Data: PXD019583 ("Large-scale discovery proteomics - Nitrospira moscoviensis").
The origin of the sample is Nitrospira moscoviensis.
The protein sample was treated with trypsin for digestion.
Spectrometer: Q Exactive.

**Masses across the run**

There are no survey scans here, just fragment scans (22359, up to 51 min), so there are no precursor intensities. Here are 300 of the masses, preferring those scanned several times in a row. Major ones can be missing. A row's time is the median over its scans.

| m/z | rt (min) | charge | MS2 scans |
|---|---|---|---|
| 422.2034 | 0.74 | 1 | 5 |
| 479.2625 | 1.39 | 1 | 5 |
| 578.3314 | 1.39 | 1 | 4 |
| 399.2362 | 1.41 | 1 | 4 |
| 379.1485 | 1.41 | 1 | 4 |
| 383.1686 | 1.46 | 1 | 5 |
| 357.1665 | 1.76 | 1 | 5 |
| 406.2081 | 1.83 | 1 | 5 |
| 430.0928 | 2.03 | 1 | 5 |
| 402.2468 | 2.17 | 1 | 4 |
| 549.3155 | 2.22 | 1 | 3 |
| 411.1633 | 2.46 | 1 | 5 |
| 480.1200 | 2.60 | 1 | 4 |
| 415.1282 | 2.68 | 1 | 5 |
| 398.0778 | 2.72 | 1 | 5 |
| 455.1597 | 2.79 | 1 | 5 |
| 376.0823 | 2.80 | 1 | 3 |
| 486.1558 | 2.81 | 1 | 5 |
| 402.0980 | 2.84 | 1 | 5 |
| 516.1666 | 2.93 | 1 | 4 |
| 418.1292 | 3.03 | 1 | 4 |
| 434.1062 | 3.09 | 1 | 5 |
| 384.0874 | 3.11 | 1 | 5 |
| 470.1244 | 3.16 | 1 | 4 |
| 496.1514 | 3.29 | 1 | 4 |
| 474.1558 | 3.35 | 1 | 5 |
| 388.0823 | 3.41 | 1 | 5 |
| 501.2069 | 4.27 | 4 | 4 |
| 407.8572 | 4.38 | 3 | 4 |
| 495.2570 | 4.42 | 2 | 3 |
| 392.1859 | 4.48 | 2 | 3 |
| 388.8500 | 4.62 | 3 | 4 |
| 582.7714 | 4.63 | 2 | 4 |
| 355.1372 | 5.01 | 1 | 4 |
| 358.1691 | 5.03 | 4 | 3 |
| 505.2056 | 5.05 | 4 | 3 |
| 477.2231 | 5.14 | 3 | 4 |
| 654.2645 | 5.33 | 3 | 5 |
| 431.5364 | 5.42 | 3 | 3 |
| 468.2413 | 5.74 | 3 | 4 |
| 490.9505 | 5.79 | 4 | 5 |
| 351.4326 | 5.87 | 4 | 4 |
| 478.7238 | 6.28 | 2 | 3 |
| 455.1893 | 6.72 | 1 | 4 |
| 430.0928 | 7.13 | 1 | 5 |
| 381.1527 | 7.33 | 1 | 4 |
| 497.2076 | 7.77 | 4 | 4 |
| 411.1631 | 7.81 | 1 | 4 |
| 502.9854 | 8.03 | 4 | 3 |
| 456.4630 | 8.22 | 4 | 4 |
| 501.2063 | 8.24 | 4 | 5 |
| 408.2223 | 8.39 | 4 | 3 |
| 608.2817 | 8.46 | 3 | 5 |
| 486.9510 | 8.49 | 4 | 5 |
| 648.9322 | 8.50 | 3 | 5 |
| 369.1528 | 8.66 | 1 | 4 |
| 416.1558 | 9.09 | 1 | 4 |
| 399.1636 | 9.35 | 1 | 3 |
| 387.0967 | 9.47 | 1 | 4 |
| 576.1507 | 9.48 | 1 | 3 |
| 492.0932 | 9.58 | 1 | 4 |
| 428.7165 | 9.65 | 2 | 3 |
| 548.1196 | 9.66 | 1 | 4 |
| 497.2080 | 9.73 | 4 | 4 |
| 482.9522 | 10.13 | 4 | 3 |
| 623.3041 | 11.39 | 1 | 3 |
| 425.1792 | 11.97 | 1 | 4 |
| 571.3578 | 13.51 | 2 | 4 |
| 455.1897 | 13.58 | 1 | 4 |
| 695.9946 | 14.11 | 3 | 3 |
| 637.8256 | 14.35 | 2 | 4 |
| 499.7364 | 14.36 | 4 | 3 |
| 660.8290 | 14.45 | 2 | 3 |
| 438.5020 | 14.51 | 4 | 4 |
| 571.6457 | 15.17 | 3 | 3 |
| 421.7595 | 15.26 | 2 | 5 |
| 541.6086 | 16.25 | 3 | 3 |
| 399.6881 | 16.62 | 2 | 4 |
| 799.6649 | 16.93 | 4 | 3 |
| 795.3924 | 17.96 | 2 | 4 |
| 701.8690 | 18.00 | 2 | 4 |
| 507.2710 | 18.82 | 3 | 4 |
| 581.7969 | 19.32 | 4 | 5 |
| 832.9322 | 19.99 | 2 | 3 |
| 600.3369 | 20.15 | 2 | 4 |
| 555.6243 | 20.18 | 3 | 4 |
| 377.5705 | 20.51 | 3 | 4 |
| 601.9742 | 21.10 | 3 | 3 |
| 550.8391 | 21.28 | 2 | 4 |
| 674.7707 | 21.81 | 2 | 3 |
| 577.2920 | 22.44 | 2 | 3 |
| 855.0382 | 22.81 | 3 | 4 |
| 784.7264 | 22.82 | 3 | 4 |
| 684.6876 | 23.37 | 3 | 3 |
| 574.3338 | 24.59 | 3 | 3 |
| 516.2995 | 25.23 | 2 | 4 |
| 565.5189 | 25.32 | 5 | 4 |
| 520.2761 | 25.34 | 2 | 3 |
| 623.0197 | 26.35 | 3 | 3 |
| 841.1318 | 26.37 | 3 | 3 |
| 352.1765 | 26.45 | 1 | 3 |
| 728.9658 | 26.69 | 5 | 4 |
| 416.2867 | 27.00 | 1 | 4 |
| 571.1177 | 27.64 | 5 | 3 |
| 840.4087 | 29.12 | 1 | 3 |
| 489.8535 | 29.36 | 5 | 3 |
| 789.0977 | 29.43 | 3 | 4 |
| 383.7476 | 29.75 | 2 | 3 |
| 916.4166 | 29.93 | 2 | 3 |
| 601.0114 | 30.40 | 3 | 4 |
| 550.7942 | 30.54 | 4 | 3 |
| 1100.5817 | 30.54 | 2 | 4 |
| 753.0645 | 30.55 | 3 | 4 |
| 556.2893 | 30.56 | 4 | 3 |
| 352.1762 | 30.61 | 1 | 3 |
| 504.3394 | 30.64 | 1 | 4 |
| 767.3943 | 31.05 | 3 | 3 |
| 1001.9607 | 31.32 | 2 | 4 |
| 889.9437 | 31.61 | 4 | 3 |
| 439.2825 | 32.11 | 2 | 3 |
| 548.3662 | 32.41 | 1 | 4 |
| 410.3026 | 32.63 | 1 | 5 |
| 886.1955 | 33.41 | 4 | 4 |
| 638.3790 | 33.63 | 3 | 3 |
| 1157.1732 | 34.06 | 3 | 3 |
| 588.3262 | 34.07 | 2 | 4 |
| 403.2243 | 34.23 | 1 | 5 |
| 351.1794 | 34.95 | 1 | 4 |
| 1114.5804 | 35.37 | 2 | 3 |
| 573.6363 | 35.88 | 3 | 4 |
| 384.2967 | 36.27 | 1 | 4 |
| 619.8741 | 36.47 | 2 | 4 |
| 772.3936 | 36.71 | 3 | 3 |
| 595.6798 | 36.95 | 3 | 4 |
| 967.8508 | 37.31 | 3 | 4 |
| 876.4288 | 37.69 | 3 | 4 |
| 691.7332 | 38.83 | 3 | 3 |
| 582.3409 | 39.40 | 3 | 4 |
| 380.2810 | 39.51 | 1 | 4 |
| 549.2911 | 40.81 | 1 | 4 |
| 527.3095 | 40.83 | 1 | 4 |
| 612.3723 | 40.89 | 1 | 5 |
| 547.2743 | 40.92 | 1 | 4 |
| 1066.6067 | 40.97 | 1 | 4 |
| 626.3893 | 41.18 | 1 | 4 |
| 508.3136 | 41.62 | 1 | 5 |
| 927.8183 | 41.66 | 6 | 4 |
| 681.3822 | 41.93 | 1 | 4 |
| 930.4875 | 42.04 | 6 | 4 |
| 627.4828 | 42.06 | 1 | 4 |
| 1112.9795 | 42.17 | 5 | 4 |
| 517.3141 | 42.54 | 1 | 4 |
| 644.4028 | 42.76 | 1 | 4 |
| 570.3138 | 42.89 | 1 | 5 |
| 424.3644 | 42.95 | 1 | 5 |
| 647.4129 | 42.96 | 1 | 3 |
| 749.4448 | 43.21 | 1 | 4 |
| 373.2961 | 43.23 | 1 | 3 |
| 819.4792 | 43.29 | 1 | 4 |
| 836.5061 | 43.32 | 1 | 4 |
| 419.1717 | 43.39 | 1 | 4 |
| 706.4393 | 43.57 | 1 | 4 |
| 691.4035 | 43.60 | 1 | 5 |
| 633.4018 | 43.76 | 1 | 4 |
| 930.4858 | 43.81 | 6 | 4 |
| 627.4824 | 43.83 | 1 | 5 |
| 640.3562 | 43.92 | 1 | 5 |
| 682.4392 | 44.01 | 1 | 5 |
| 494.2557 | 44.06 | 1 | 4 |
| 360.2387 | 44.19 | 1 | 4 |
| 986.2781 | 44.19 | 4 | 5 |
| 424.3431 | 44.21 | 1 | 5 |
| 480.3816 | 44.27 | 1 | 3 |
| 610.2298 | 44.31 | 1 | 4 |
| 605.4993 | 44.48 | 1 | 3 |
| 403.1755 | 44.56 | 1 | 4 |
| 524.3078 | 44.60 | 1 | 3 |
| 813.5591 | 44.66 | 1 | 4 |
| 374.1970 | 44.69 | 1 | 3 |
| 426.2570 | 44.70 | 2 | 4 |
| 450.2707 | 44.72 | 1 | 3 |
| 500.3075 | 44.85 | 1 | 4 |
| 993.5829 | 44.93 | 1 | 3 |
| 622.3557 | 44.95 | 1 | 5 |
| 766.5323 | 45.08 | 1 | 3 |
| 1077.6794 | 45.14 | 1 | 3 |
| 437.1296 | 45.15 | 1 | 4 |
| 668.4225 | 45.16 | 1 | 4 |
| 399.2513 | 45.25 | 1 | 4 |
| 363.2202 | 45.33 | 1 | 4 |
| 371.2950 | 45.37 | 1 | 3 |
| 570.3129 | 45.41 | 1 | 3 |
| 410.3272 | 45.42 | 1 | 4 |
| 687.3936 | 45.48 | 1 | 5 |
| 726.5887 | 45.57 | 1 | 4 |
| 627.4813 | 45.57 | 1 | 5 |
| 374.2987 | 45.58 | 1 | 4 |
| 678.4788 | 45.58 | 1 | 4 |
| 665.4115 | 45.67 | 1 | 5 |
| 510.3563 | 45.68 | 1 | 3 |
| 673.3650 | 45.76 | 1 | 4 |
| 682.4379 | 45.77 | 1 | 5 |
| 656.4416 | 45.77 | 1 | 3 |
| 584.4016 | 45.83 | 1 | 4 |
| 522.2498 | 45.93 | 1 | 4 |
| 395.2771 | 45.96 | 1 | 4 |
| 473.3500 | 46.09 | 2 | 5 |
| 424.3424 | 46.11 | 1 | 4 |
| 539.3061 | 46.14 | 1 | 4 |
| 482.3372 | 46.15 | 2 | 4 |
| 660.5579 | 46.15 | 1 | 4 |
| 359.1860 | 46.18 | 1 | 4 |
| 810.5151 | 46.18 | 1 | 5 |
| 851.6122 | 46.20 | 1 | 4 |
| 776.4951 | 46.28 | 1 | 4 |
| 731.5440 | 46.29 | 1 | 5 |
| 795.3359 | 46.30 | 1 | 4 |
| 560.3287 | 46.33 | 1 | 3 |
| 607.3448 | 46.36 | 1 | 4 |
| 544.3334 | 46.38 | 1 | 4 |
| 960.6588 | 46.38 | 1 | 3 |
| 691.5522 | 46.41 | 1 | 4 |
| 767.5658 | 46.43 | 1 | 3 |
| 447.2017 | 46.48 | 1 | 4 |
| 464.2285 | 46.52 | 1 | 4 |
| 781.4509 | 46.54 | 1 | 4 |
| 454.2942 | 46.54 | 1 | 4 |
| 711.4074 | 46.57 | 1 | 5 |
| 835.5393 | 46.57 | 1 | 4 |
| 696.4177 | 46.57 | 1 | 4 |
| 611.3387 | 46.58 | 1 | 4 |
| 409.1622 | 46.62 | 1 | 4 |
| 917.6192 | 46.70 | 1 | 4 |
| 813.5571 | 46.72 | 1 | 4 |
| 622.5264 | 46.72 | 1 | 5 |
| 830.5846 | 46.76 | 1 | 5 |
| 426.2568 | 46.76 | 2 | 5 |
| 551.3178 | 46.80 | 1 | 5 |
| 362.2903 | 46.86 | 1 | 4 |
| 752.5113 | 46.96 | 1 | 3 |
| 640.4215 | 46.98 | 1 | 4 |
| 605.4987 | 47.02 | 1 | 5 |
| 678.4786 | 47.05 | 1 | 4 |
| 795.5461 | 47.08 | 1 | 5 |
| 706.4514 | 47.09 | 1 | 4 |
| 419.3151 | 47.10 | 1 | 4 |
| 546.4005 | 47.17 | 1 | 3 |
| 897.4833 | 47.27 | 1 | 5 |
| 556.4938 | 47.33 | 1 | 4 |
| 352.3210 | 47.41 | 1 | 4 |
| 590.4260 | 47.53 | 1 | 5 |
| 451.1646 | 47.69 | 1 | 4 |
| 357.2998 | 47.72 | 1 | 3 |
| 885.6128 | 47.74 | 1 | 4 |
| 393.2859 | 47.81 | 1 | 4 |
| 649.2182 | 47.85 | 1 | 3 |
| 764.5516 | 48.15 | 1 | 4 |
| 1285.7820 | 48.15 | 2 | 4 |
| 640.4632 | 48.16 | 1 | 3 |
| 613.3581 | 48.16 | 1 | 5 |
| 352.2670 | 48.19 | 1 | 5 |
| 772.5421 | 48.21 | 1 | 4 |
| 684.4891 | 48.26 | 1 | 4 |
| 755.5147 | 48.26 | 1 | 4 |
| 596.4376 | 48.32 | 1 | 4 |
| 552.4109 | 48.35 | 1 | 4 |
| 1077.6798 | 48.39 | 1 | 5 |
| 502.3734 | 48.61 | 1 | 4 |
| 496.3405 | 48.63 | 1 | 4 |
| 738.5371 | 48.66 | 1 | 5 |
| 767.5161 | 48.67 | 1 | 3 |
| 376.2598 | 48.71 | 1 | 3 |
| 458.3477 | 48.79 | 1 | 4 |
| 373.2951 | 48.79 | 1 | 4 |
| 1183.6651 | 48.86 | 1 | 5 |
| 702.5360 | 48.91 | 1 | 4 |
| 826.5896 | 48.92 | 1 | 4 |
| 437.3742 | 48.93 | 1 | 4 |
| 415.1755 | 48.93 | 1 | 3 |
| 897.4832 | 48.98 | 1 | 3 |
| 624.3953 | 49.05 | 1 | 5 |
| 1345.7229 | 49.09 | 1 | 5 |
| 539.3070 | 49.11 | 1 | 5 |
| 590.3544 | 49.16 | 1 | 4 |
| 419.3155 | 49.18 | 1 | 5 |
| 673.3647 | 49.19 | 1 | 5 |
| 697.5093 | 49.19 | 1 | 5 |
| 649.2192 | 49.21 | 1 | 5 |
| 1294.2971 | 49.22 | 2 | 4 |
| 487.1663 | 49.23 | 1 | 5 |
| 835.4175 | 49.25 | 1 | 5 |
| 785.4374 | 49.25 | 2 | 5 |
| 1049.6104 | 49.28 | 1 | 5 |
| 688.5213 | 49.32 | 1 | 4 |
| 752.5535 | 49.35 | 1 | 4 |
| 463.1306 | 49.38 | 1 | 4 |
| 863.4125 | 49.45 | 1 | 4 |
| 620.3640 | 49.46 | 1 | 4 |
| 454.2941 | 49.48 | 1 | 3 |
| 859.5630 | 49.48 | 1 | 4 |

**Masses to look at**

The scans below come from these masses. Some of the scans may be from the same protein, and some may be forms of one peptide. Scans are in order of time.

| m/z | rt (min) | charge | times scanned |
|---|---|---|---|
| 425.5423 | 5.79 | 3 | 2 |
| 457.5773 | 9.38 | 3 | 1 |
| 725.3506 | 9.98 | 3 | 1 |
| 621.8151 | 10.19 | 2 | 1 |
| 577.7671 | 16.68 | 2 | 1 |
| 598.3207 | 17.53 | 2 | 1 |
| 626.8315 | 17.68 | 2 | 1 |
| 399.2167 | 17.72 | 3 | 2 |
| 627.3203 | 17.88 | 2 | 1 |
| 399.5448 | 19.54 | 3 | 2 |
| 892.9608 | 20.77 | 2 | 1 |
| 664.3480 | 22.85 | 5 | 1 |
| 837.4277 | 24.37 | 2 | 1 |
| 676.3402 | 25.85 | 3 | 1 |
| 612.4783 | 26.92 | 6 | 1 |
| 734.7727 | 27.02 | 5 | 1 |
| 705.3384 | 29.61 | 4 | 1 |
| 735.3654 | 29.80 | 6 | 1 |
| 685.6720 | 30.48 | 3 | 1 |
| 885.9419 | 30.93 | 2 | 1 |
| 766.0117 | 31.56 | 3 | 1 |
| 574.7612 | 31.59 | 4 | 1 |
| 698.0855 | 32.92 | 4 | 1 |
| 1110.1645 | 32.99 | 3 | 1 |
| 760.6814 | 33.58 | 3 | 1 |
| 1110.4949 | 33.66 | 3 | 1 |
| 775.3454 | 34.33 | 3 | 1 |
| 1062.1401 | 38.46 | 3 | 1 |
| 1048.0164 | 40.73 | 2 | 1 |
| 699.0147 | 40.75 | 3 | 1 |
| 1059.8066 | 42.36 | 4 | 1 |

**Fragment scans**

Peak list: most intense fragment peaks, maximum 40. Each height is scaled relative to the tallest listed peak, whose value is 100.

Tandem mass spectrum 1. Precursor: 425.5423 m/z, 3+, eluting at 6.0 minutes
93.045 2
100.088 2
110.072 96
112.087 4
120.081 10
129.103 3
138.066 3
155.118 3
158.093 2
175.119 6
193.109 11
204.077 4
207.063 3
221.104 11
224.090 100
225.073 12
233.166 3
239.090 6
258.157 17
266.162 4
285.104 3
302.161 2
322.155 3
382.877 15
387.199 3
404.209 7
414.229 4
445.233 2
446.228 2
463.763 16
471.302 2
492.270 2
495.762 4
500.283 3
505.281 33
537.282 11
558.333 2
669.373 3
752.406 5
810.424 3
Peak identities:
  175.119 y1
  322.155 y2
  446.228 y7 2+
  495.762 y8 2+
  285.104 b2
  158.093 y1-NH3
  258.157 y2-CH4SO
  387.199 y3-CH4SO
  500.283 y4-CH4SO
  414.229 y7-CH4SO 2+
  463.763 y8-CH4SO 2+
  221.104 b2-CH4SO
  404.209 precursor-CH4SO 3+
  110.072 imm H
  112.087 imm R-NH3
Ranked matches:
1. HM(+15.99)VGNRIEM(+15.99)R (99%)

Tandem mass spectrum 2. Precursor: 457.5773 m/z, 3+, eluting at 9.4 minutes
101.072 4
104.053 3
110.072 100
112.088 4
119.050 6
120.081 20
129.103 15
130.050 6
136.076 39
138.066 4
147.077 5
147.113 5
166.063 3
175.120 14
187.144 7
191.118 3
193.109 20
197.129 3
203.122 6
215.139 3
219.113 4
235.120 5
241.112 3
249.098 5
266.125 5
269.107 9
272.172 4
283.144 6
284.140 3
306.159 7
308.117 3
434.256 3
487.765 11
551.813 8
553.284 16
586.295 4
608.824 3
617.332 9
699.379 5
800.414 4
Peak identities:
  147.113 y1
  434.256 y3
  551.813 y9 2+
  617.332 y10 2+
  269.107 b2
  129.103 y1-H2O
  608.824 y10-NH3 2+
  241.112 a2
  104.053 imm M
  110.072 imm H
  112.088 imm R-NH3
Ranked matches:
1. HMVGNRIEMRK (90%)

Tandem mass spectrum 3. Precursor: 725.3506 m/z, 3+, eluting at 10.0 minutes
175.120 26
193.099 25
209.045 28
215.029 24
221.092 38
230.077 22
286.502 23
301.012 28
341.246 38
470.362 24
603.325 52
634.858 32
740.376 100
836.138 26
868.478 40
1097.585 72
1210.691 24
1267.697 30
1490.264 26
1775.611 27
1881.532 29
Peak identities:
  175.120 y1
  603.325 y5
  740.376 y6
  868.478 y7
  1097.585 y10
  1267.697 y12
  221.092 b2
  193.099 a2
  230.077 int(ND)
Ranked matches:
1. YGSNDNAGQGLGTAKHSNQVR (90%)

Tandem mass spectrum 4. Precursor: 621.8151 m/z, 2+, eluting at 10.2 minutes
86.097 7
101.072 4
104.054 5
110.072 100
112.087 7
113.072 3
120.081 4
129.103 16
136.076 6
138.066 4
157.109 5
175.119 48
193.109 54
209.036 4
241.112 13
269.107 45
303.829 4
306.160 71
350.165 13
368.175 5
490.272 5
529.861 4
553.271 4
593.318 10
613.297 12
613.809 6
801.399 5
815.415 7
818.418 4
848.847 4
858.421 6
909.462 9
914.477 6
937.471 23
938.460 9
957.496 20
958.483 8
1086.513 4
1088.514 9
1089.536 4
Peak identities:
  175.119 y1
  306.160 y2
  269.107 b2
  368.175 b3
  937.471 b8
  157.109 y1-H2O
  801.399 y6-NH3
  858.421 y7-NH3
  957.496 y8-NH3
  350.165 b3-H2O
  241.112 a2
  613.297 precursor-NH3 2+
  86.097 imm L/I
  104.054 imm M
  110.072 imm H
  112.087 imm R-NH3
Ranked matches:
1. HMVGNRIEMR (99%)

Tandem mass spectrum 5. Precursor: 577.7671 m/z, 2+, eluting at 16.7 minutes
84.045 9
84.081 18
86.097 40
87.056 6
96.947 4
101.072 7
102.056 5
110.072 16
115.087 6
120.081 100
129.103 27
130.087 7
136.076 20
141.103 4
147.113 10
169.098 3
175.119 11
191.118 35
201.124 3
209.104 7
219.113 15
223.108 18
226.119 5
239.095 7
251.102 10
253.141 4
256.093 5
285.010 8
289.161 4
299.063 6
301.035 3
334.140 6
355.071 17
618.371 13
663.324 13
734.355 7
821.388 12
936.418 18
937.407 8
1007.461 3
Peak identities:
  175.119 y1
  289.161 y2
  663.324 y5
  734.355 y6
  821.388 y7
  936.418 y8
  1007.461 y9
  219.113 b2
  334.140 b3
  191.118 a2
  87.056 imm N
  120.081 imm F
Ranked matches:
1. FADSASTWNR (99%)

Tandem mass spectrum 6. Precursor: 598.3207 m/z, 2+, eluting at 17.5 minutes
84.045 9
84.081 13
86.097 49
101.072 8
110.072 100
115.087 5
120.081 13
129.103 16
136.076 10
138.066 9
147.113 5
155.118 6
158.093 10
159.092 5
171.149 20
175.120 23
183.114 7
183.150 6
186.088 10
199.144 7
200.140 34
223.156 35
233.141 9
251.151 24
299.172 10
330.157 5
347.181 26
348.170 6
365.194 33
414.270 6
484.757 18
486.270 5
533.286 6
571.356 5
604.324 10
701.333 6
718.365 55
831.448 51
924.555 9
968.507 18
Peak identities:
  175.120 y1
  533.286 y4
  604.324 y5
  718.365 y6
  831.448 y7
  968.507 y8
  484.757 y8 2+
  365.194 b3
  158.093 y1-NH3
  701.333 y6-NH3
  347.181 b3-H2O
  348.170 b3-NH3
  200.140 a2
  186.088 int(NA)
  223.156 int(LH-CO)
  251.151 int(LH)
  299.172 int(INA)
  86.097 imm L/I
  110.072 imm H
  159.092 imm W
Ranked matches:
1. NLHINAWATR (99%)

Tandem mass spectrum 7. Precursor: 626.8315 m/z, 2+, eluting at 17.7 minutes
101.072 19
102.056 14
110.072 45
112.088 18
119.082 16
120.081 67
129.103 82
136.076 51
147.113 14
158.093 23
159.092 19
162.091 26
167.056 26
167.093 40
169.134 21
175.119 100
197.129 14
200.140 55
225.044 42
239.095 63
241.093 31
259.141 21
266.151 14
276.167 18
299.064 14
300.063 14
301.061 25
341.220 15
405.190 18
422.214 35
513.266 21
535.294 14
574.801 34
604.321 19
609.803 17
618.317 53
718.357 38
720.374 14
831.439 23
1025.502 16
Relative to scan 6, this peptide measures about 57.02 Da heavier. Recurring here: scan 6's y1, y5, y6 and y7. Shifted by that mass, divided by the ion's charge: that scan's b3 to 422.214, y8 2+ to 513.266.
Peak identities:
  175.119 y1
  276.167 y2
  604.321 y5
  718.357 y6
  831.439 y7
  513.266 y8 2+
  422.214 b3
  535.294 b4
  720.374 b6
  158.093 y1-NH3
  259.141 y2-NH3
  405.190 b3-NH3
  200.140 a2
  618.317 precursor-NH3 2+
  110.072 imm H
  112.088 imm R-NH3
  159.092 imm W
Ranked matches:
1. NLH(+57.02)INAWATR (90%)

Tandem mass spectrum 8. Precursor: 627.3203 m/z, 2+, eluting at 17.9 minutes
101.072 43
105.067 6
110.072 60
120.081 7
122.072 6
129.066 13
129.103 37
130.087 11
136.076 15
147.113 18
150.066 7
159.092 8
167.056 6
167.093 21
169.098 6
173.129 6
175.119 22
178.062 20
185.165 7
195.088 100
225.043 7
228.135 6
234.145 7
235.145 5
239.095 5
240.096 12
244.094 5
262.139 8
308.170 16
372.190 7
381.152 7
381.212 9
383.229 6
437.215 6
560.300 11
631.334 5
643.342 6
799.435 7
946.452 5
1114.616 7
Peak identities:
  147.113 y1
  262.139 y2
  560.300 y5
  631.334 y6
  946.452 y8
  195.088 b2
  308.170 b3
  437.215 b4
  129.103 y1-H2O
  130.087 y1-NH3
  372.190 y3-H2O
  167.093 a2
  129.066 int(AG)
  244.094 int(QD)
  101.072 imm Q
  110.072 imm H
  159.092 imm W
Ranked matches:
1. GHIEWAGLQDK (99%)

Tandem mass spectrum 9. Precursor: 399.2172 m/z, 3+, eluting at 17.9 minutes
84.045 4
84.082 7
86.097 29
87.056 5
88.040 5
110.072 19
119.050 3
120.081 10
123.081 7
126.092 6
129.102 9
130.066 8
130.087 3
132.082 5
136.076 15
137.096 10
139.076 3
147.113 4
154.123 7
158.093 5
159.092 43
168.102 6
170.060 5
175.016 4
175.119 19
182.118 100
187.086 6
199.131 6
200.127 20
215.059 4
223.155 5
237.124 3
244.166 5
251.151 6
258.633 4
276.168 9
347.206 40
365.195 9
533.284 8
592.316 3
Same neutral mass as scan 6, at another charge and at about the same time. Shared peaks include that scan's b3, y1 and y4.
Peak identities:
  175.119 y1
  276.168 y2
  347.206 y3
  533.284 y4
  365.195 b3
  592.316 b5
  158.093 y1-NH3
  258.633 y4-NH3 2+
  87.056 a1
  223.155 int(LH-CO)
  251.151 int(LH)
  86.097 imm L/I
  110.072 imm H
  159.092 imm W
Ranked matches:
1. NLHINAWATR (99%)

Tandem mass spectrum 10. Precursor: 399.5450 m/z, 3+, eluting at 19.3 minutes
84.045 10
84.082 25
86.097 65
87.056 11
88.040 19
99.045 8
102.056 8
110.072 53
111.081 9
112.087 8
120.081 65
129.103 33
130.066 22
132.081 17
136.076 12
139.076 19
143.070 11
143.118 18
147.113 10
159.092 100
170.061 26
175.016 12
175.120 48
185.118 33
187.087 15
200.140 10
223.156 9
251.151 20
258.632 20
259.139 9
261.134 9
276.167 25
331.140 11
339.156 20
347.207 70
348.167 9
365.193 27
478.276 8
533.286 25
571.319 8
Compared with scan 9, this peptide measures about 0.98 Da heavier. The peaks in common include that scan's b3, y1, y2, y3 and y4.
Peak identities:
  175.120 y1
  276.167 y2
  347.207 y3
  533.286 y4
  365.193 b3
  478.276 b4
  259.139 y2-NH3
  258.632 y4-NH3 2+
  348.167 b3-NH3
  87.056 a1
  200.140 a2
  223.156 int(LH-CO)
  251.151 int(LH)
  86.097 imm L/I
  110.072 imm H
  112.087 imm R-NH3
  159.092 imm W
Ranked matches:
1. NLHIN(+0.98)AWATR (90%)

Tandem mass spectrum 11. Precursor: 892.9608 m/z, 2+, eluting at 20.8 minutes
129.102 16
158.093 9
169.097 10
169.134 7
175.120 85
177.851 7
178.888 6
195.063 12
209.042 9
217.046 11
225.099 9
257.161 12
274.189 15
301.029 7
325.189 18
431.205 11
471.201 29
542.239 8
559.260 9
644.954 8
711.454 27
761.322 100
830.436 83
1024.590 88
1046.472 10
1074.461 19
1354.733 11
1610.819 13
Peak identities:
  175.120 y1
  274.189 y2
  711.454 y6
  1024.590 y9
  1354.733 y13
  431.205 b3
  559.260 b5
  761.322 b7
  1074.461 b10
  1610.819 b15
  158.093 y1-NH3
  257.161 y2-NH3
  471.201 b4-NH3
  542.239 b5-NH3
  1046.472 a10
  325.189 int(QPV)
Ranked matches:
1. (-17.03)-QYRGASDGQQPVQLVR (90%)

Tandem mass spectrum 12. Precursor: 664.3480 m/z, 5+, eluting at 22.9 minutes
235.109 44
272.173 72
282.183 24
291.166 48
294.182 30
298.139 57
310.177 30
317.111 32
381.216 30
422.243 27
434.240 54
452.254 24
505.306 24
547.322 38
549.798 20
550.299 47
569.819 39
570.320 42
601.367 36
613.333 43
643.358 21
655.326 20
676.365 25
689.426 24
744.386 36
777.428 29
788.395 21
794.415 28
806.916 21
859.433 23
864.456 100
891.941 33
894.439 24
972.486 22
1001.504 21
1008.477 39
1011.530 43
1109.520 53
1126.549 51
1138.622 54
Peak identities:
  291.166 y3
  505.306 y5
  689.426 y7
  1138.622 y11
  569.819 y11 2+
  613.333 y12 2+
  744.386 y14 2+
  972.486 b18 2+
  601.367 y6-NH3
  806.916 b15-H2O 2+
  298.139 int(PAE)
  570.320 y11 2+ isotope
Ranked matches:
1. KAPAEPDTHPRVETTVVDFSPSHQALTLSGK via the M+2 peak (60%)
2. anything else (40%)

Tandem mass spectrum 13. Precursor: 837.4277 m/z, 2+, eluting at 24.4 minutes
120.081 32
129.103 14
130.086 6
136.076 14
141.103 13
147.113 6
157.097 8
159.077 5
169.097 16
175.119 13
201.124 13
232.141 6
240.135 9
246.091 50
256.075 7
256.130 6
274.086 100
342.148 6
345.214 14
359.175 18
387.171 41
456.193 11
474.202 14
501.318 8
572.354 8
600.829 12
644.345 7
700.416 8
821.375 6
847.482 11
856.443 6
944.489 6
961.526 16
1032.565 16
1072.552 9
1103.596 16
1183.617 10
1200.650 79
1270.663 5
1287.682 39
Peak identities:
  147.113 y1
  345.214 y3
  501.318 y4
  572.354 y5
  700.416 y6
  847.482 y7
  961.526 y8
  1032.565 y9
  1103.596 y10
  1200.650 y11
  600.829 y11 2+
  1287.682 y12
  644.345 y12 2+
  274.086 b2
  387.171 b3
  474.202 b4
  129.103 y1-H2O
  130.086 y1-NH3
  944.489 y8-NH3
  1183.617 y11-NH3
  1270.663 y12-NH3
  256.075 b2-H2O
  456.193 b4-H2O
  246.091 a2
  359.175 a3
  141.103 int(PA-CO)
  169.097 int(PA)
  201.124 int(LS)
  240.135 int(PAA)
  256.130 int(SPA)
  120.081 imm F
Ranked matches:
1. (+27.99)-NMLSPAANFQARPTK (90%)

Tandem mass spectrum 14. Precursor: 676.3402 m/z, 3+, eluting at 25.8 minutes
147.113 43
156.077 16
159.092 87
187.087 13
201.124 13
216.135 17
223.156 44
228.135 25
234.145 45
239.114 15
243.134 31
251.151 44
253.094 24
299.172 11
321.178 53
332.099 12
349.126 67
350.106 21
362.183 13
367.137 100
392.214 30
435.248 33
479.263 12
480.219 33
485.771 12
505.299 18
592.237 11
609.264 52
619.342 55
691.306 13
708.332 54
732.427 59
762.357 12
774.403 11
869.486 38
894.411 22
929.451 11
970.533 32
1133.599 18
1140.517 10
Peak identities:
  147.113 y1
  234.145 y2
  321.178 y3
  392.214 y4
  505.299 y5
  619.342 y6
  732.427 y7
  869.486 y8
  435.248 y8 2+
  970.533 y9
  485.771 y9 2+
  1133.599 y10
  774.403 y13 2+
  367.137 b3
  480.219 b4
  609.264 b5
  708.332 b6
  894.411 b7
  216.135 y2-H2O
  349.126 b3-H2O
  592.237 b5-NH3
  691.306 b6-NH3
  1140.517 b9-H2O
  223.156 int(HI-CO)
  228.135 int(LN)
  239.114 int(TH)
  243.134 int(IE)
  251.151 int(HI)
  253.094 int(DH)
  299.172 int(NLA)
  479.263 int(HIEV)
  159.092 imm W
Ranked matches:
1. NDHIEVWYTHLNLASSK (99%)

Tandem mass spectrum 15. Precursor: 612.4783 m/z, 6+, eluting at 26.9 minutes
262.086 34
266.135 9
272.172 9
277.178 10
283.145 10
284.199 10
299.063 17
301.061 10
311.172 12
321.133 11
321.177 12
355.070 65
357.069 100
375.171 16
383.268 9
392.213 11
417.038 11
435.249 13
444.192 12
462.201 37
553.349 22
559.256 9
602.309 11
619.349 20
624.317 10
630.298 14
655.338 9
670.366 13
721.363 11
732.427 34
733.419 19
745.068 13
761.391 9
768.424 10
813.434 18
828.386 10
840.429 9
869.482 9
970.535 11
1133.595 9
Compared with scan 14, this peptide measures about 1642.83 Da heavier. The peaks in common include that scan's y3, y4, y6, y7, y8, y8 2+, y9 and y10.
Peak identities:
  321.177 y3
  392.213 y4
  619.349 y6
  732.427 y7
  869.482 y8
  435.249 y8 2+
  970.535 y9
  1133.595 y10
  262.086 b2
  375.171 b3
  462.201 b4
  559.256 b5
  630.298 b6
  602.309 y6-NH3
  311.172 b3-CH4SO
  444.192 b4-H2O
Ranked matches:
1. NM(+15.99)LSPAANFQARPTKNDHIEVWYTHLNLASSK (90%)

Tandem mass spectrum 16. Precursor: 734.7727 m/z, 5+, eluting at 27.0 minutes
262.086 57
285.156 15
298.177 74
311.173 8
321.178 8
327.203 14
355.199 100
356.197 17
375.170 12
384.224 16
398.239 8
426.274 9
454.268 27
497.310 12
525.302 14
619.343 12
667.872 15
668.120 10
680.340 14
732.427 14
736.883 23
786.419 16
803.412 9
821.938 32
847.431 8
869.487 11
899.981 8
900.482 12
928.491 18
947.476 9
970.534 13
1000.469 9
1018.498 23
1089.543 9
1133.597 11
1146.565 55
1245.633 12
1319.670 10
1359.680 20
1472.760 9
Same neutral mass as scan 15, in a different charge state and at about the same time. Recurring here: that scan's b2, b3, y3, y6, y7, y8, y9 and y10.
Peak identities:
  321.178 y3
  619.343 y6
  732.427 y7
  869.487 y8
  970.534 y9
  1133.597 y10
  1319.670 y11
  262.086 b2
  375.170 b3
  821.938 y14-H2O 2+
  311.173 b3-CH4SO
  298.177 int(LSP)
  327.203 int(PTK)
Ranked matches:
1. NM(+15.99)LSPAANFQARPTKNDHIEVWYTHLNLASSK (90%)

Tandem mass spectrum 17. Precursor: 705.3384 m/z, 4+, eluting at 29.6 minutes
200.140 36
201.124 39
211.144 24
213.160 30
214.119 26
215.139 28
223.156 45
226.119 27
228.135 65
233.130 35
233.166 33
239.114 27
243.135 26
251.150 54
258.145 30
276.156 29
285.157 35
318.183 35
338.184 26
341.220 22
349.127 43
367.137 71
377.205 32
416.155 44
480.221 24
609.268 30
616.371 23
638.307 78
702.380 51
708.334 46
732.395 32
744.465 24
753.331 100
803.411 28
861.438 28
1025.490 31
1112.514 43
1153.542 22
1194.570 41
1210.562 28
Peak identities:
  338.184 y2
  638.307 y4
  753.331 y5
  1025.490 y7
  1112.514 y8
  367.137 b3
  480.221 b4
  609.268 b5
  708.334 b6
  349.127 b3-H2O
  341.220 int(LNL)
  416.155 int(DNW)
Ranked matches:
1. NDHIEVWYTHLNLASSK(+57.02)DNWYR (40%)
2. anything else (60%)

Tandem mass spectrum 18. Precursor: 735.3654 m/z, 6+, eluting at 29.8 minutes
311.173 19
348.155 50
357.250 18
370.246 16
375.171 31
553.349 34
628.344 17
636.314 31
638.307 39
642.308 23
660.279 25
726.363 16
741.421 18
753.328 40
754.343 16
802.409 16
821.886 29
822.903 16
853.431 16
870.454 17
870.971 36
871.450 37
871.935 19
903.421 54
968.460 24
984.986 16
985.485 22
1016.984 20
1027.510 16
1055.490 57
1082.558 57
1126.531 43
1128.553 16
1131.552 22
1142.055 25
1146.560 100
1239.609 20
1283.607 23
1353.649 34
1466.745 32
Peak identities:
  638.307 y4
  753.328 y5
  968.460 y7
  1055.490 y8
  1126.531 y9
  1239.609 y10
  1353.649 y11
  1466.745 y12
  802.409 y13 2+
  1027.510 y16 2+
  375.171 b3
  311.173 b3-CH4SO
Ranked matches:
1. NM(+15.99)LSPAANFQARPTKNDHIEVWYTHLNLASSKDNWYR via the M+3 peak (65%)
2. NM(+15.99)LSPAAN(+0.98)FQARPTKNDHIEVWYTHLNLASSKDNWYR via the M+2 peak (10%)
3. NM(+15.99)LSPAANFQARPTKN(+0.98)DHIEVWYTHLNLASSKDNWYR via the M+2 peak (10%)
4. anything else (15%)

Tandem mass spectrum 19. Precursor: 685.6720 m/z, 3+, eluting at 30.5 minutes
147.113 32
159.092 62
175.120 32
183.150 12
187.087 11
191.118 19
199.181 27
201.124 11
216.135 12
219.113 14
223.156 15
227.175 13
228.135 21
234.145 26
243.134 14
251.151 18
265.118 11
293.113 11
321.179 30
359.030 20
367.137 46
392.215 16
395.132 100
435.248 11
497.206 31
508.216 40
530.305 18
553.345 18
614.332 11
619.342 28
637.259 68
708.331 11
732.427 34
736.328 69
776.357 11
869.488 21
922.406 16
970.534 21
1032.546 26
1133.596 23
Against scan 14, this peptide measures about 28.00 Da heavier. Shared peaks include scan 14's y3, y4, y6, y7, y8, y8 2+, y9 and y10. Moved by the same mass: that scan's b3 to 395.132, b4 to 508.216, b5 to 637.259, b6 to 736.328, b7 to 922.406.
Peak identities:
  147.113 y1
  234.145 y2
  321.179 y3
  392.215 y4
  619.342 y6
  732.427 y7
  869.488 y8
  435.248 y8 2+
  970.534 y9
  1133.596 y10
  395.132 b3
  508.216 b4
  637.259 b5
  736.328 b6
  922.406 b7
  216.135 y2-H2O
  367.137 a3
  708.331 a6
  223.156 int(HI-CO)
  228.135 int(LN)
  243.134 int(IE)
  251.151 int(HI)
  265.118 int(YT)
  159.092 imm W
Ranked matches:
1. (+27.99)-NDHIEVWYTHLNLASSK (85%)
2. anything else (15%)

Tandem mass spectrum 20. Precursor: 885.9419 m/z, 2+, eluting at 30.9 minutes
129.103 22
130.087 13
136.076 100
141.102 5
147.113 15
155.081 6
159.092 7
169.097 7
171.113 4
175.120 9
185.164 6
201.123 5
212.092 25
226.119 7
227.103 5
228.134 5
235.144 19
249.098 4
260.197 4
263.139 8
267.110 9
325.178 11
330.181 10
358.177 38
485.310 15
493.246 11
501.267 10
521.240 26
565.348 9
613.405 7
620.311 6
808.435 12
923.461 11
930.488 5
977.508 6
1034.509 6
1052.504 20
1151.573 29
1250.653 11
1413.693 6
Peak identities:
  147.113 y1
  565.348 y4
  808.435 y6
  923.461 y7
  1052.504 y8
  1151.573 y9
  1250.653 y10
  1413.693 y11
  358.177 b3
  521.240 b4
  620.311 b5
  129.103 y1-H2O
  130.087 y1-NH3
  330.181 a3
  493.246 a4
  235.144 int(VY-CO)
  263.139 int(VY)
  136.076 imm Y
Ranked matches:
1. (-17.03)-QFVYVVEDQDRYVK (99%)

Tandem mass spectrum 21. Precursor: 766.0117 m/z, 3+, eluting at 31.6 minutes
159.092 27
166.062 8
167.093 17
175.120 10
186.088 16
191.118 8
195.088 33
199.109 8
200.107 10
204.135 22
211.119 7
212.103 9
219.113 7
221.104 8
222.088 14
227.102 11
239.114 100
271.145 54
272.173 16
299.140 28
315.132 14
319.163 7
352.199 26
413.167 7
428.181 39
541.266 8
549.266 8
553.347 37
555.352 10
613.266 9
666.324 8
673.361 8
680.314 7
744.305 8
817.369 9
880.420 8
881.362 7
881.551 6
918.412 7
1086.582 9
Peak identities:
  204.135 y2
  319.163 y3
  613.266 y5
  744.305 y6
  881.362 y7
  239.114 b2
  352.199 b3
  666.324 b6
  880.420 b8
  549.266 y5-CH4SO
  680.314 y6-CH4SO
  817.369 y7-CH4SO
  918.412 y8-CH4SO
  221.104 b2-H2O
  211.119 a2
  315.132 int(GQE)
  159.092 imm W
Ranked matches:
1. THIGQEVDFTWTHMFM(+15.99)DGK (95%)
2. THIGQEVDFTWTHM(+15.99)FMDGK (5%)

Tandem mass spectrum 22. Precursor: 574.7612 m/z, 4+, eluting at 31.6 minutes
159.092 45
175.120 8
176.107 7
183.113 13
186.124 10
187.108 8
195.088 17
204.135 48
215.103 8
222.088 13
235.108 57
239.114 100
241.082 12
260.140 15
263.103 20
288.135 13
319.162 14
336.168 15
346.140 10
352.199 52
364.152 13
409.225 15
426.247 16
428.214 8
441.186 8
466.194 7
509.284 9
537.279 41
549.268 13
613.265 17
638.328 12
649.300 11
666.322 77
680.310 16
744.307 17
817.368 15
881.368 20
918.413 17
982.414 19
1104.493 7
The same neutral mass as scan 21, in a different charge state and at about the same time. Shared peaks include scan 21's b2, b3, b6, y2, y3, y5, y6 and y7.
Peak identities:
  204.135 y2
  319.162 y3
  466.194 y4
  613.265 y5
  744.307 y6
  881.368 y7
  441.186 y7 2+
  982.414 y8
  239.114 b2
  352.199 b3
  409.225 b4
  537.279 b5
  666.322 b6
  186.124 y2-H2O
  187.108 y2-NH3
  549.268 y5-CH4SO
  680.310 y6-CH4SO
  817.368 y7-CH4SO
  918.413 y8-CH4SO
  1104.493 y9-CH4SO
  260.140 b5-H2O 2+
  649.300 b6-NH3
  509.284 a5
  638.328 a6
  215.103 int(VD)
  235.108 int(DF-CO)
  263.103 int(DF)
  288.135 int(TW)
  346.140 int(DFT-H2O)
  364.152 int(DFT)
  428.214 int(IGQE)
  159.092 imm W
Ranked matches:
1. THIGQEVDFTWTHMFM(+15.99)DGK (98%)

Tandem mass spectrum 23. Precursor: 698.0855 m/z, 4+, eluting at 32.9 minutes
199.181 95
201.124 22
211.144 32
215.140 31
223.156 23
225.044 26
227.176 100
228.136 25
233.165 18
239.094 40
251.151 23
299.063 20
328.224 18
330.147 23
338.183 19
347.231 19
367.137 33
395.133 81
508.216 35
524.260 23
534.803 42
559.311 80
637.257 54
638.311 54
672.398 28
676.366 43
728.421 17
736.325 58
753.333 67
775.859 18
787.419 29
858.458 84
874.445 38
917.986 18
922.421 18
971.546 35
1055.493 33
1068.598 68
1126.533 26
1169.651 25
Against scan 19, this peptide measures about 734.32 Da heavier. The peaks in common include that scan's b3, b4, b5, b6 and b7. Moved by the same mass: that scan's y3 to 1055.493 (y8 here), y4 to 1126.533 (y9 here).
Peak identities:
  338.183 y2
  524.260 y3
  638.311 y4
  753.333 y5
  1055.493 y8
  1126.533 y9
  395.133 b3
  508.216 b4
  637.257 b5
  736.325 b6
  922.421 b7
  775.859 b12 2+
  367.137 a3
Ranked matches:
1. (+27.99)-NDHIEVWYTHLNLASSKDNWYR (85%)
2. anything else (15%)

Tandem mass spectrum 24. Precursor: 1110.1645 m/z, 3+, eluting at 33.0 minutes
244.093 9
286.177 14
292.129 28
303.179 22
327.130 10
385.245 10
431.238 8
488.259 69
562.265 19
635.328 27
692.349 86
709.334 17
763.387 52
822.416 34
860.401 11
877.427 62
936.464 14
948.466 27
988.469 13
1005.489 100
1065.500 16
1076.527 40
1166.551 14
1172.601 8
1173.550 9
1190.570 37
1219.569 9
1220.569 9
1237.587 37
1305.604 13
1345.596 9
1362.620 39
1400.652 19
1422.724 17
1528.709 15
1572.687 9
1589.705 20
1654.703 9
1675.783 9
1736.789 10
Peak identities:
  303.179 y2
  431.238 y3
  488.259 y4
  635.328 y5
  692.349 y6
  763.387 y7
  877.427 y8
  948.466 y9
  1005.489 y10
  1076.527 y11
  1190.570 y12
  1305.604 y13
  1362.620 y14
  562.265 b5
  709.334 b6
  822.416 b7
  936.464 b8
  1065.500 b9
  1166.551 b10
  1237.587 b11
  1400.652 b12
  1528.709 b13
  1675.783 b14
  860.401 y8-NH3
  988.469 y10-NH3
  1173.550 y12-NH3
  1345.596 y14-NH3
  1589.705 y17-CH4SO
  1736.789 y18-CH4SO
  1219.569 b11-H2O
  1220.569 b11-NH3
  244.093 int(NE)
  292.129 int(YQ)
Ranked matches:
1. KGNFDFINETAYQFGSM(+15.99)GDNAGANAGFGQQR (99%)

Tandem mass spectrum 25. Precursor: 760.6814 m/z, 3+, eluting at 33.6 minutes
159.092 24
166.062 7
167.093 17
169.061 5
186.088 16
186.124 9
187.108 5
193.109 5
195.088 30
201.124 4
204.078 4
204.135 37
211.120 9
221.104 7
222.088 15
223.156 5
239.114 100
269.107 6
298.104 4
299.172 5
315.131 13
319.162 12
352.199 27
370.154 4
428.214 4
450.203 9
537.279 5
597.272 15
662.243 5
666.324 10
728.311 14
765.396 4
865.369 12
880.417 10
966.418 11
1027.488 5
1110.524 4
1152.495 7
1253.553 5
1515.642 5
Against scan 21, the neutral mass is about 15.99 Da lighter. Recurring here: that scan's b2, b3, b6, b8, y2 and y3. Moved by the same mass: that scan's y5 to 597.272, y6 to 728.311, y7 to 865.369.
Peak identities:
  204.135 y2
  319.162 y3
  450.203 y4
  597.272 y5
  728.311 y6
  865.369 y7
  966.418 y8
  1152.495 y9
  1253.553 y10
  1515.642 y12
  239.114 b2
  352.199 b3
  537.279 b5
  666.324 b6
  765.396 b7
  880.417 b8
  1027.488 b9
  186.124 y2-H2O
  187.108 y2-NH3
  221.104 b2-H2O
  1110.524 b10-H2O
  211.120 a2
  186.088 int(GQ)
  269.107 int(HM)
  299.172 int(IGQ)
  315.131 int(GQE)
  370.154 int(THM)
  428.214 int(IGQE)
  159.092 imm W
Ranked matches:
1. THIGQEVDFTWTHMFMDGK (99%)

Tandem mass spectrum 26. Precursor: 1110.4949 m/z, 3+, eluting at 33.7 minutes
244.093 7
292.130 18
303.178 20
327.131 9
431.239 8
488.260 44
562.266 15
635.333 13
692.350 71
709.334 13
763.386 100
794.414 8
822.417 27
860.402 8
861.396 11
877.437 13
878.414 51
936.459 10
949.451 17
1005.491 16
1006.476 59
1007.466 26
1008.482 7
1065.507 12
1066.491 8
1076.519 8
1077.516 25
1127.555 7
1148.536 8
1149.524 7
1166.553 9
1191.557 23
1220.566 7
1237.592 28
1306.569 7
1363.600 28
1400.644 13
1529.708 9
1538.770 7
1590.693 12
Against scan 24, the neutral mass is about 0.99 Da heavier. Recurring here: scan 24's b11, b12, y2, y3, y4, y5, y6 and y7. Moved by the same mass: scan 24's y8 to 878.414, y9 to 949.451, y10 to 1006.476, y11 to 1077.516, y12 to 1191.557.
Peak identities:
  303.178 y2
  431.239 y3
  488.260 y4
  635.333 y5
  692.350 y6
  763.386 y7
  878.414 y8
  949.451 y9
  1006.476 y10
  1077.516 y11
  1191.557 y12
  1306.569 y13
  1363.600 y14
  562.266 b5
  709.334 b6
  822.417 b7
  936.459 b8
  1065.507 b9
  1166.553 b10
  1237.592 b11
  1400.644 b12
  861.396 y8-NH3
  1590.693 y17-CH4SO
  1148.536 b10-H2O
  1149.524 b10-NH3
  1220.566 b11-NH3
  244.093 int(NE)
  292.130 int(YQ)
Ranked matches:
1. KGNFDFINETAYQFGSM(+15.99)GDNAGAN(+0.98)AGFGQQR (98%)

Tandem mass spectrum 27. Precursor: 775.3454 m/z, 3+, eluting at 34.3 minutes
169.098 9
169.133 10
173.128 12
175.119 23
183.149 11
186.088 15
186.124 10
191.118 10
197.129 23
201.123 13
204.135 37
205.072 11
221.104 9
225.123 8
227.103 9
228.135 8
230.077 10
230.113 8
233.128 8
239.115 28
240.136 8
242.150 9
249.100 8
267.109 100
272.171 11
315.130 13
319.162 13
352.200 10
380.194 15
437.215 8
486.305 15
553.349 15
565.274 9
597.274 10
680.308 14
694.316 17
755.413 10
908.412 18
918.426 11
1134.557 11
Relative to scan 22, the neutral mass is about 28.00 Da heavier. Recurring here: scan 22's y2 and y3. Moved by the same mass: that scan's b2 to 267.109, b3 to 380.194, b4 to 437.215, b5 to 565.274, b6 to 694.316.
Peak identities:
  204.135 y2
  319.162 y3
  597.274 y5
  267.109 b2
  380.194 b3
  437.215 b4
  565.274 b5
  694.316 b6
  908.412 b8
  186.124 y2-H2O
  680.308 y6-CH4SO
  249.100 b2-H2O
  239.115 a2
  352.200 a3
  186.088 int(GQ)
  315.130 int(GQE)
Ranked matches:
1. (+27.99)-THIGQEVDFTWTHM(+15.99)FMDGK (85%)
2. anything else (15%)

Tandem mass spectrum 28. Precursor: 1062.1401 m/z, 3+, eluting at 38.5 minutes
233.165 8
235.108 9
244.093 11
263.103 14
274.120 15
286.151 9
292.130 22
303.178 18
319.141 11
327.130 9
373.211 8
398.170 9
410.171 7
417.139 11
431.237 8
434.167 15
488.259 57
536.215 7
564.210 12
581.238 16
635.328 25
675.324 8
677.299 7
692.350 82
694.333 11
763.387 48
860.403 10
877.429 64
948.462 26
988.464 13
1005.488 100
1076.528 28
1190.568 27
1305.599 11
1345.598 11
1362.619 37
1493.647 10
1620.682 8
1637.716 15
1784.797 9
Against scan 24, the neutral mass is about 144.07 Da lighter. Shared peaks include scan 24's y7, y8, y9, y10, y11, y12, y13 and y14.
Peak identities:
  303.178 y2
  431.237 y3
  488.259 y4
  635.328 y5
  692.350 y6
  763.387 y7
  877.429 y8
  948.462 y9
  1005.488 y10
  1076.528 y11
  1190.568 y12
  1305.599 y13
  1362.619 y14
  1493.647 y15
  1637.716 y17
  1784.797 y18
  319.141 b3
  434.167 b4
  581.238 b5
  286.151 y2-NH3
  675.324 y6-NH3
  860.403 y8-NH3
  988.464 y10-NH3
  1345.598 y14-NH3
  1620.682 y17-NH3
  417.139 b4-NH3
  564.210 b5-NH3
  677.299 b6-NH3
  235.108 int(AY)
  244.093 int(NE)
  263.103 int(FD)
  292.130 int(YQ)
  410.171 int(FDF)
Ranked matches:
1. GNFDFINETAYQFGSMGDNAGANAGFGQQR (99%)

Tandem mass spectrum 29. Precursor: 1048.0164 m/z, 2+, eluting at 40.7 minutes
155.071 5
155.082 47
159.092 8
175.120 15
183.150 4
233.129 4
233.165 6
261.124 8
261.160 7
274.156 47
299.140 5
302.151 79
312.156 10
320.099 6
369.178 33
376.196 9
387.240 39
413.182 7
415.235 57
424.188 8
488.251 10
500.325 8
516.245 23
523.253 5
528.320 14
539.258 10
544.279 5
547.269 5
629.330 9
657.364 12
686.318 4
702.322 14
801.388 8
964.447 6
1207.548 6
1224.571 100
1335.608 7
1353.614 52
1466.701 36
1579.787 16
Peak identities:
  175.120 y1
  376.196 y3
  539.258 y4
  702.322 y5
  801.388 y6
  964.447 y7
  1224.571 y9
  1353.614 y10
  1466.701 y11
  1579.787 y12
  312.156 b3
  369.178 b4
  516.245 b5
  629.330 b6
  1207.548 y9-NH3
  1335.608 y10-H2O
  488.251 a5
  155.082 int(PG)
  233.129 int(PY-CO)
  233.165 int(FL-CO)
  261.124 int(PY)
  261.160 int(FL)
  302.151 int(PGF)
  415.235 int(PGFL)
  424.188 int(PYY)
  523.253 int(PYYV)
  528.320 int(PGFLI)
  657.364 int(PGFLIE)
  686.318 int(PYYVY)
Ranked matches:
1. (+27.99)-SVPGFLIEPYYVYYSNR (85%)
2. anything else (15%)

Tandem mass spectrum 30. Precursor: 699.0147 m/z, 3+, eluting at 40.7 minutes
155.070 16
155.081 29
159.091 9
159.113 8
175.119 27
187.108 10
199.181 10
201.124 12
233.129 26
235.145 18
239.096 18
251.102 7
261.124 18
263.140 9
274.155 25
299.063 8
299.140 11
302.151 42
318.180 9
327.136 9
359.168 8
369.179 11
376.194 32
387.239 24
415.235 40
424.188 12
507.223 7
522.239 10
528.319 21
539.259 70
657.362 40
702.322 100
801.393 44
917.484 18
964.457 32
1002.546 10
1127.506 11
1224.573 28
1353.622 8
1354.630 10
The same neutral mass as scan 29, at another charge and at about the same time. Shared peaks include scan 29's y1, y3, y4, y5, y6, y7, y9 and y10.
Peak identities:
  175.119 y1
  376.194 y3
  539.259 y4
  702.322 y5
  801.393 y6
  964.457 y7
  1224.573 y9
  1353.622 y10
  369.179 b4
  359.168 y3-NH3
  261.124 y4-H2O 2+
  187.108 a2
  155.081 int(PG)
  235.145 int(YV-CO)
  251.102 int(YS)
  263.140 int(YV)
  299.140 int(YY-CO)
  302.151 int(PGF)
  318.180 int(GFL)
  327.136 int(YY)
  415.235 int(PGFL)
  424.188 int(PYY)
  528.319 int(PGFLI)
  657.362 int(PGFLIE)
  1354.630 y10 isotope
Ranked matches:
1. (+27.99)-SVPGFLIEPYYVYYSNR (60%)
2. anything else (40%)

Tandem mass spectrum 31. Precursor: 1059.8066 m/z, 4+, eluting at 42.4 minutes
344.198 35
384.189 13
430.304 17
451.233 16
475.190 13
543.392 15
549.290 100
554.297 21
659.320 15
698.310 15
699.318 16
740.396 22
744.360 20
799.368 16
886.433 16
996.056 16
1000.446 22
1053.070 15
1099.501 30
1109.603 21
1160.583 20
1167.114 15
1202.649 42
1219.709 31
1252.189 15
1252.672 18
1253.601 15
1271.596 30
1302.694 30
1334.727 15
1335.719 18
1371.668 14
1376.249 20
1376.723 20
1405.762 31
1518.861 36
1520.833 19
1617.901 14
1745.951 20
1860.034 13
Peak identities:
  430.304 y4
  543.392 y5
  1219.709 y10
  1334.727 y11
  1405.762 y12
  1518.861 y13
  1617.901 y14
  1745.951 y15
  1053.070 y18 2+
  1109.603 y19 2+
  1167.114 y20 2+
  1202.649 y21 2+
  1252.189 y22 2+
  1302.694 y23 2+
  1376.249 y24 2+
  554.297 b6
  740.396 b8
  1271.596 b14
  384.189 int(TPGQ)
  475.190 int(DLDM)
  1335.719 y11 isotope
Ranked matches:
1. AVTPGQSVGGDSSQVLFTVADLDMLQVLADLYERDLALVK via the M+2 peak (85%)
2. anything else (15%)

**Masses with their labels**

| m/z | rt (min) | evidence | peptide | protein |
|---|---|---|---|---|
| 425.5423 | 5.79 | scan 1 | HM(+15.99)VGNRIEM(+15.99)R | Alginate export domain-containing protein (A0A0K2GIM6) |
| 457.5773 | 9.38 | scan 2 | HMVGNRIEMRK | Alginate export domain-containing protein (A0A0K2GIM6) |
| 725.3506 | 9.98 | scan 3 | YGSNDNAGQGLGTAKHSNQVR | Alginate export domain-containing protein (A0A0K2GIM6) |
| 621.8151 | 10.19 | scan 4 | HMVGNRIEMR | Alginate export domain-containing protein (A0A0K2GIM6) |
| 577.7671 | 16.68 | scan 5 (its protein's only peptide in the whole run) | FADSASTWNR | Surface antigen D15 (A0A0K2GEY8) (rests on one peptide) |
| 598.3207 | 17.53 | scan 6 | NLHINAWATR | Alginate export domain-containing protein (A0A0K2GIM6) |
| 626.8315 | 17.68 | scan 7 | NLH(+57.02)INAWATR | Alginate export domain-containing protein (A0A0K2GIM6) |
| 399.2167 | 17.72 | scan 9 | NLHINAWATR | Alginate export domain-containing protein (A0A0K2GIM6) |
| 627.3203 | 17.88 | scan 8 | GHIEWAGLQDK | oxaA |
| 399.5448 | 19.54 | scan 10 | NLHIN(+0.98)AWATR | Alginate export domain-containing protein (A0A0K2GIM6) |
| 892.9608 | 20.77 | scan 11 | (-17.03)-QYRGASDGQQPVQLVR | oxaA |
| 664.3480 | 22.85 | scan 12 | KAPAEPDTHPRVETTVVDFSPSHQALTLSGK via the M+2 peak (uncertain) | Putative Acriflavine resistance protein A (A0A0K2GCZ0), if the peptide is right |
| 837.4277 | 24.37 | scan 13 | (+27.99)-NMLSPAANFQARPTK | Alginate export domain-containing protein (A0A0K2GIM6) |
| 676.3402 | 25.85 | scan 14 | NDHIEVWYTHLNLASSK | Alginate export domain-containing protein (A0A0K2GIM6) |
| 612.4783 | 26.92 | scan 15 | NM(+15.99)LSPAANFQARPTKNDHIEVWYTHLNLASSK | Alginate export domain-containing protein (A0A0K2GIM6) |
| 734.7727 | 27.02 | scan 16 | NM(+15.99)LSPAANFQARPTKNDHIEVWYTHLNLASSK | Alginate export domain-containing protein (A0A0K2GIM6) |
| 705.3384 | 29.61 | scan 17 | NDHIEVWYTHLNLASSK(+57.02)DNWYR (only a guess) | Alginate export domain-containing protein (A0A0K2GIM6), if the peptide is right |
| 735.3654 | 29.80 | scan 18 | NM(+15.99)LSPAANFQARPTKNDHIEVWYTHLNLASSKDNWYR via the M+3 peak (uncertain) | Alginate export domain-containing protein (A0A0K2GIM6) |
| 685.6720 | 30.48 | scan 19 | (+27.99)-NDHIEVWYTHLNLASSK | Alginate export domain-containing protein (A0A0K2GIM6) |
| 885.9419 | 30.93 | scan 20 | (-17.03)-QFVYVVEDQDRYVK | Putative Acriflavine resistance protein A (A0A0K2GCZ0) |
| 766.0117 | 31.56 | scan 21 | THIGQEVDFTWTHMFM(+15.99)DGK (site uncertain) | Alginate export domain-containing protein (A0A0K2GIM6) |
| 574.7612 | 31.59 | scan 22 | THIGQEVDFTWTHMFM(+15.99)DGK | Alginate export domain-containing protein (A0A0K2GIM6) |
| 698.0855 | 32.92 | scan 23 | (+27.99)-NDHIEVWYTHLNLASSKDNWYR | Alginate export domain-containing protein (A0A0K2GIM6) |
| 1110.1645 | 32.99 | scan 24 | KGNFDFINETAYQFGSM(+15.99)GDNAGANAGFGQQR | Alginate export domain-containing protein (A0A0K2GIM6) |
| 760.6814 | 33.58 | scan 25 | THIGQEVDFTWTHMFMDGK | Alginate export domain-containing protein (A0A0K2GIM6) |
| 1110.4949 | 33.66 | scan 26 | KGNFDFINETAYQFGSM(+15.99)GDNAGAN(+0.98)AGFGQQR | Alginate export domain-containing protein (A0A0K2GIM6) |
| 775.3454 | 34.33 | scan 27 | (+27.99)-THIGQEVDFTWTHM(+15.99)FMDGK | Alginate export domain-containing protein (A0A0K2GIM6) |
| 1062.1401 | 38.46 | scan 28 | GNFDFINETAYQFGSMGDNAGANAGFGQQR | Alginate export domain-containing protein (A0A0K2GIM6) |
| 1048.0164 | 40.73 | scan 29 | (+27.99)-SVPGFLIEPYYVYYSNR | Alginate export domain-containing protein (A0A0K2GIM6) |
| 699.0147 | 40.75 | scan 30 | (+27.99)-SVPGFLIEPYYVYYSNR (uncertain) | Alginate export domain-containing protein (A0A0K2GIM6), if the peptide is right |
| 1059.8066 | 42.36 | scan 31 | AVTPGQSVGGDSSQVLFTVADLDMLQVLADLYERDLALVK via the M+2 peak | Putative Acriflavine resistance protein A (A0A0K2GCZ0) |

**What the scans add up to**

- Scans 1, 2, 3, 4, 6, 7, 9, 10, 13, 14, 15, 16, 18, 19, 21, 22, 23, 24, 25, 26, 27, 28 and 29: 13 peptides of Alginate export domain-containing protein (NITMOv2_4425, A0A0K2GIM6). These scans cover residues 306-394, 461-497 and 513-531 of its 568 residues. Scans 17 and 30 may belong here too.
- Scans 8 and 11: 2 peptides of Membrane protein insertase YidC (oxaA, A0A0K2G780). These scans cover residues 116-131 and 258-268 of its 563 residues.
- Scans 20 and 31: 2 peptides of Putative Acriflavine resistance protein A (NITMOv2_2411, A0A0K2GCZ0). These scans cover residues 218-257 and 338-351 of its 392 residues. Scan 12 may belong here too.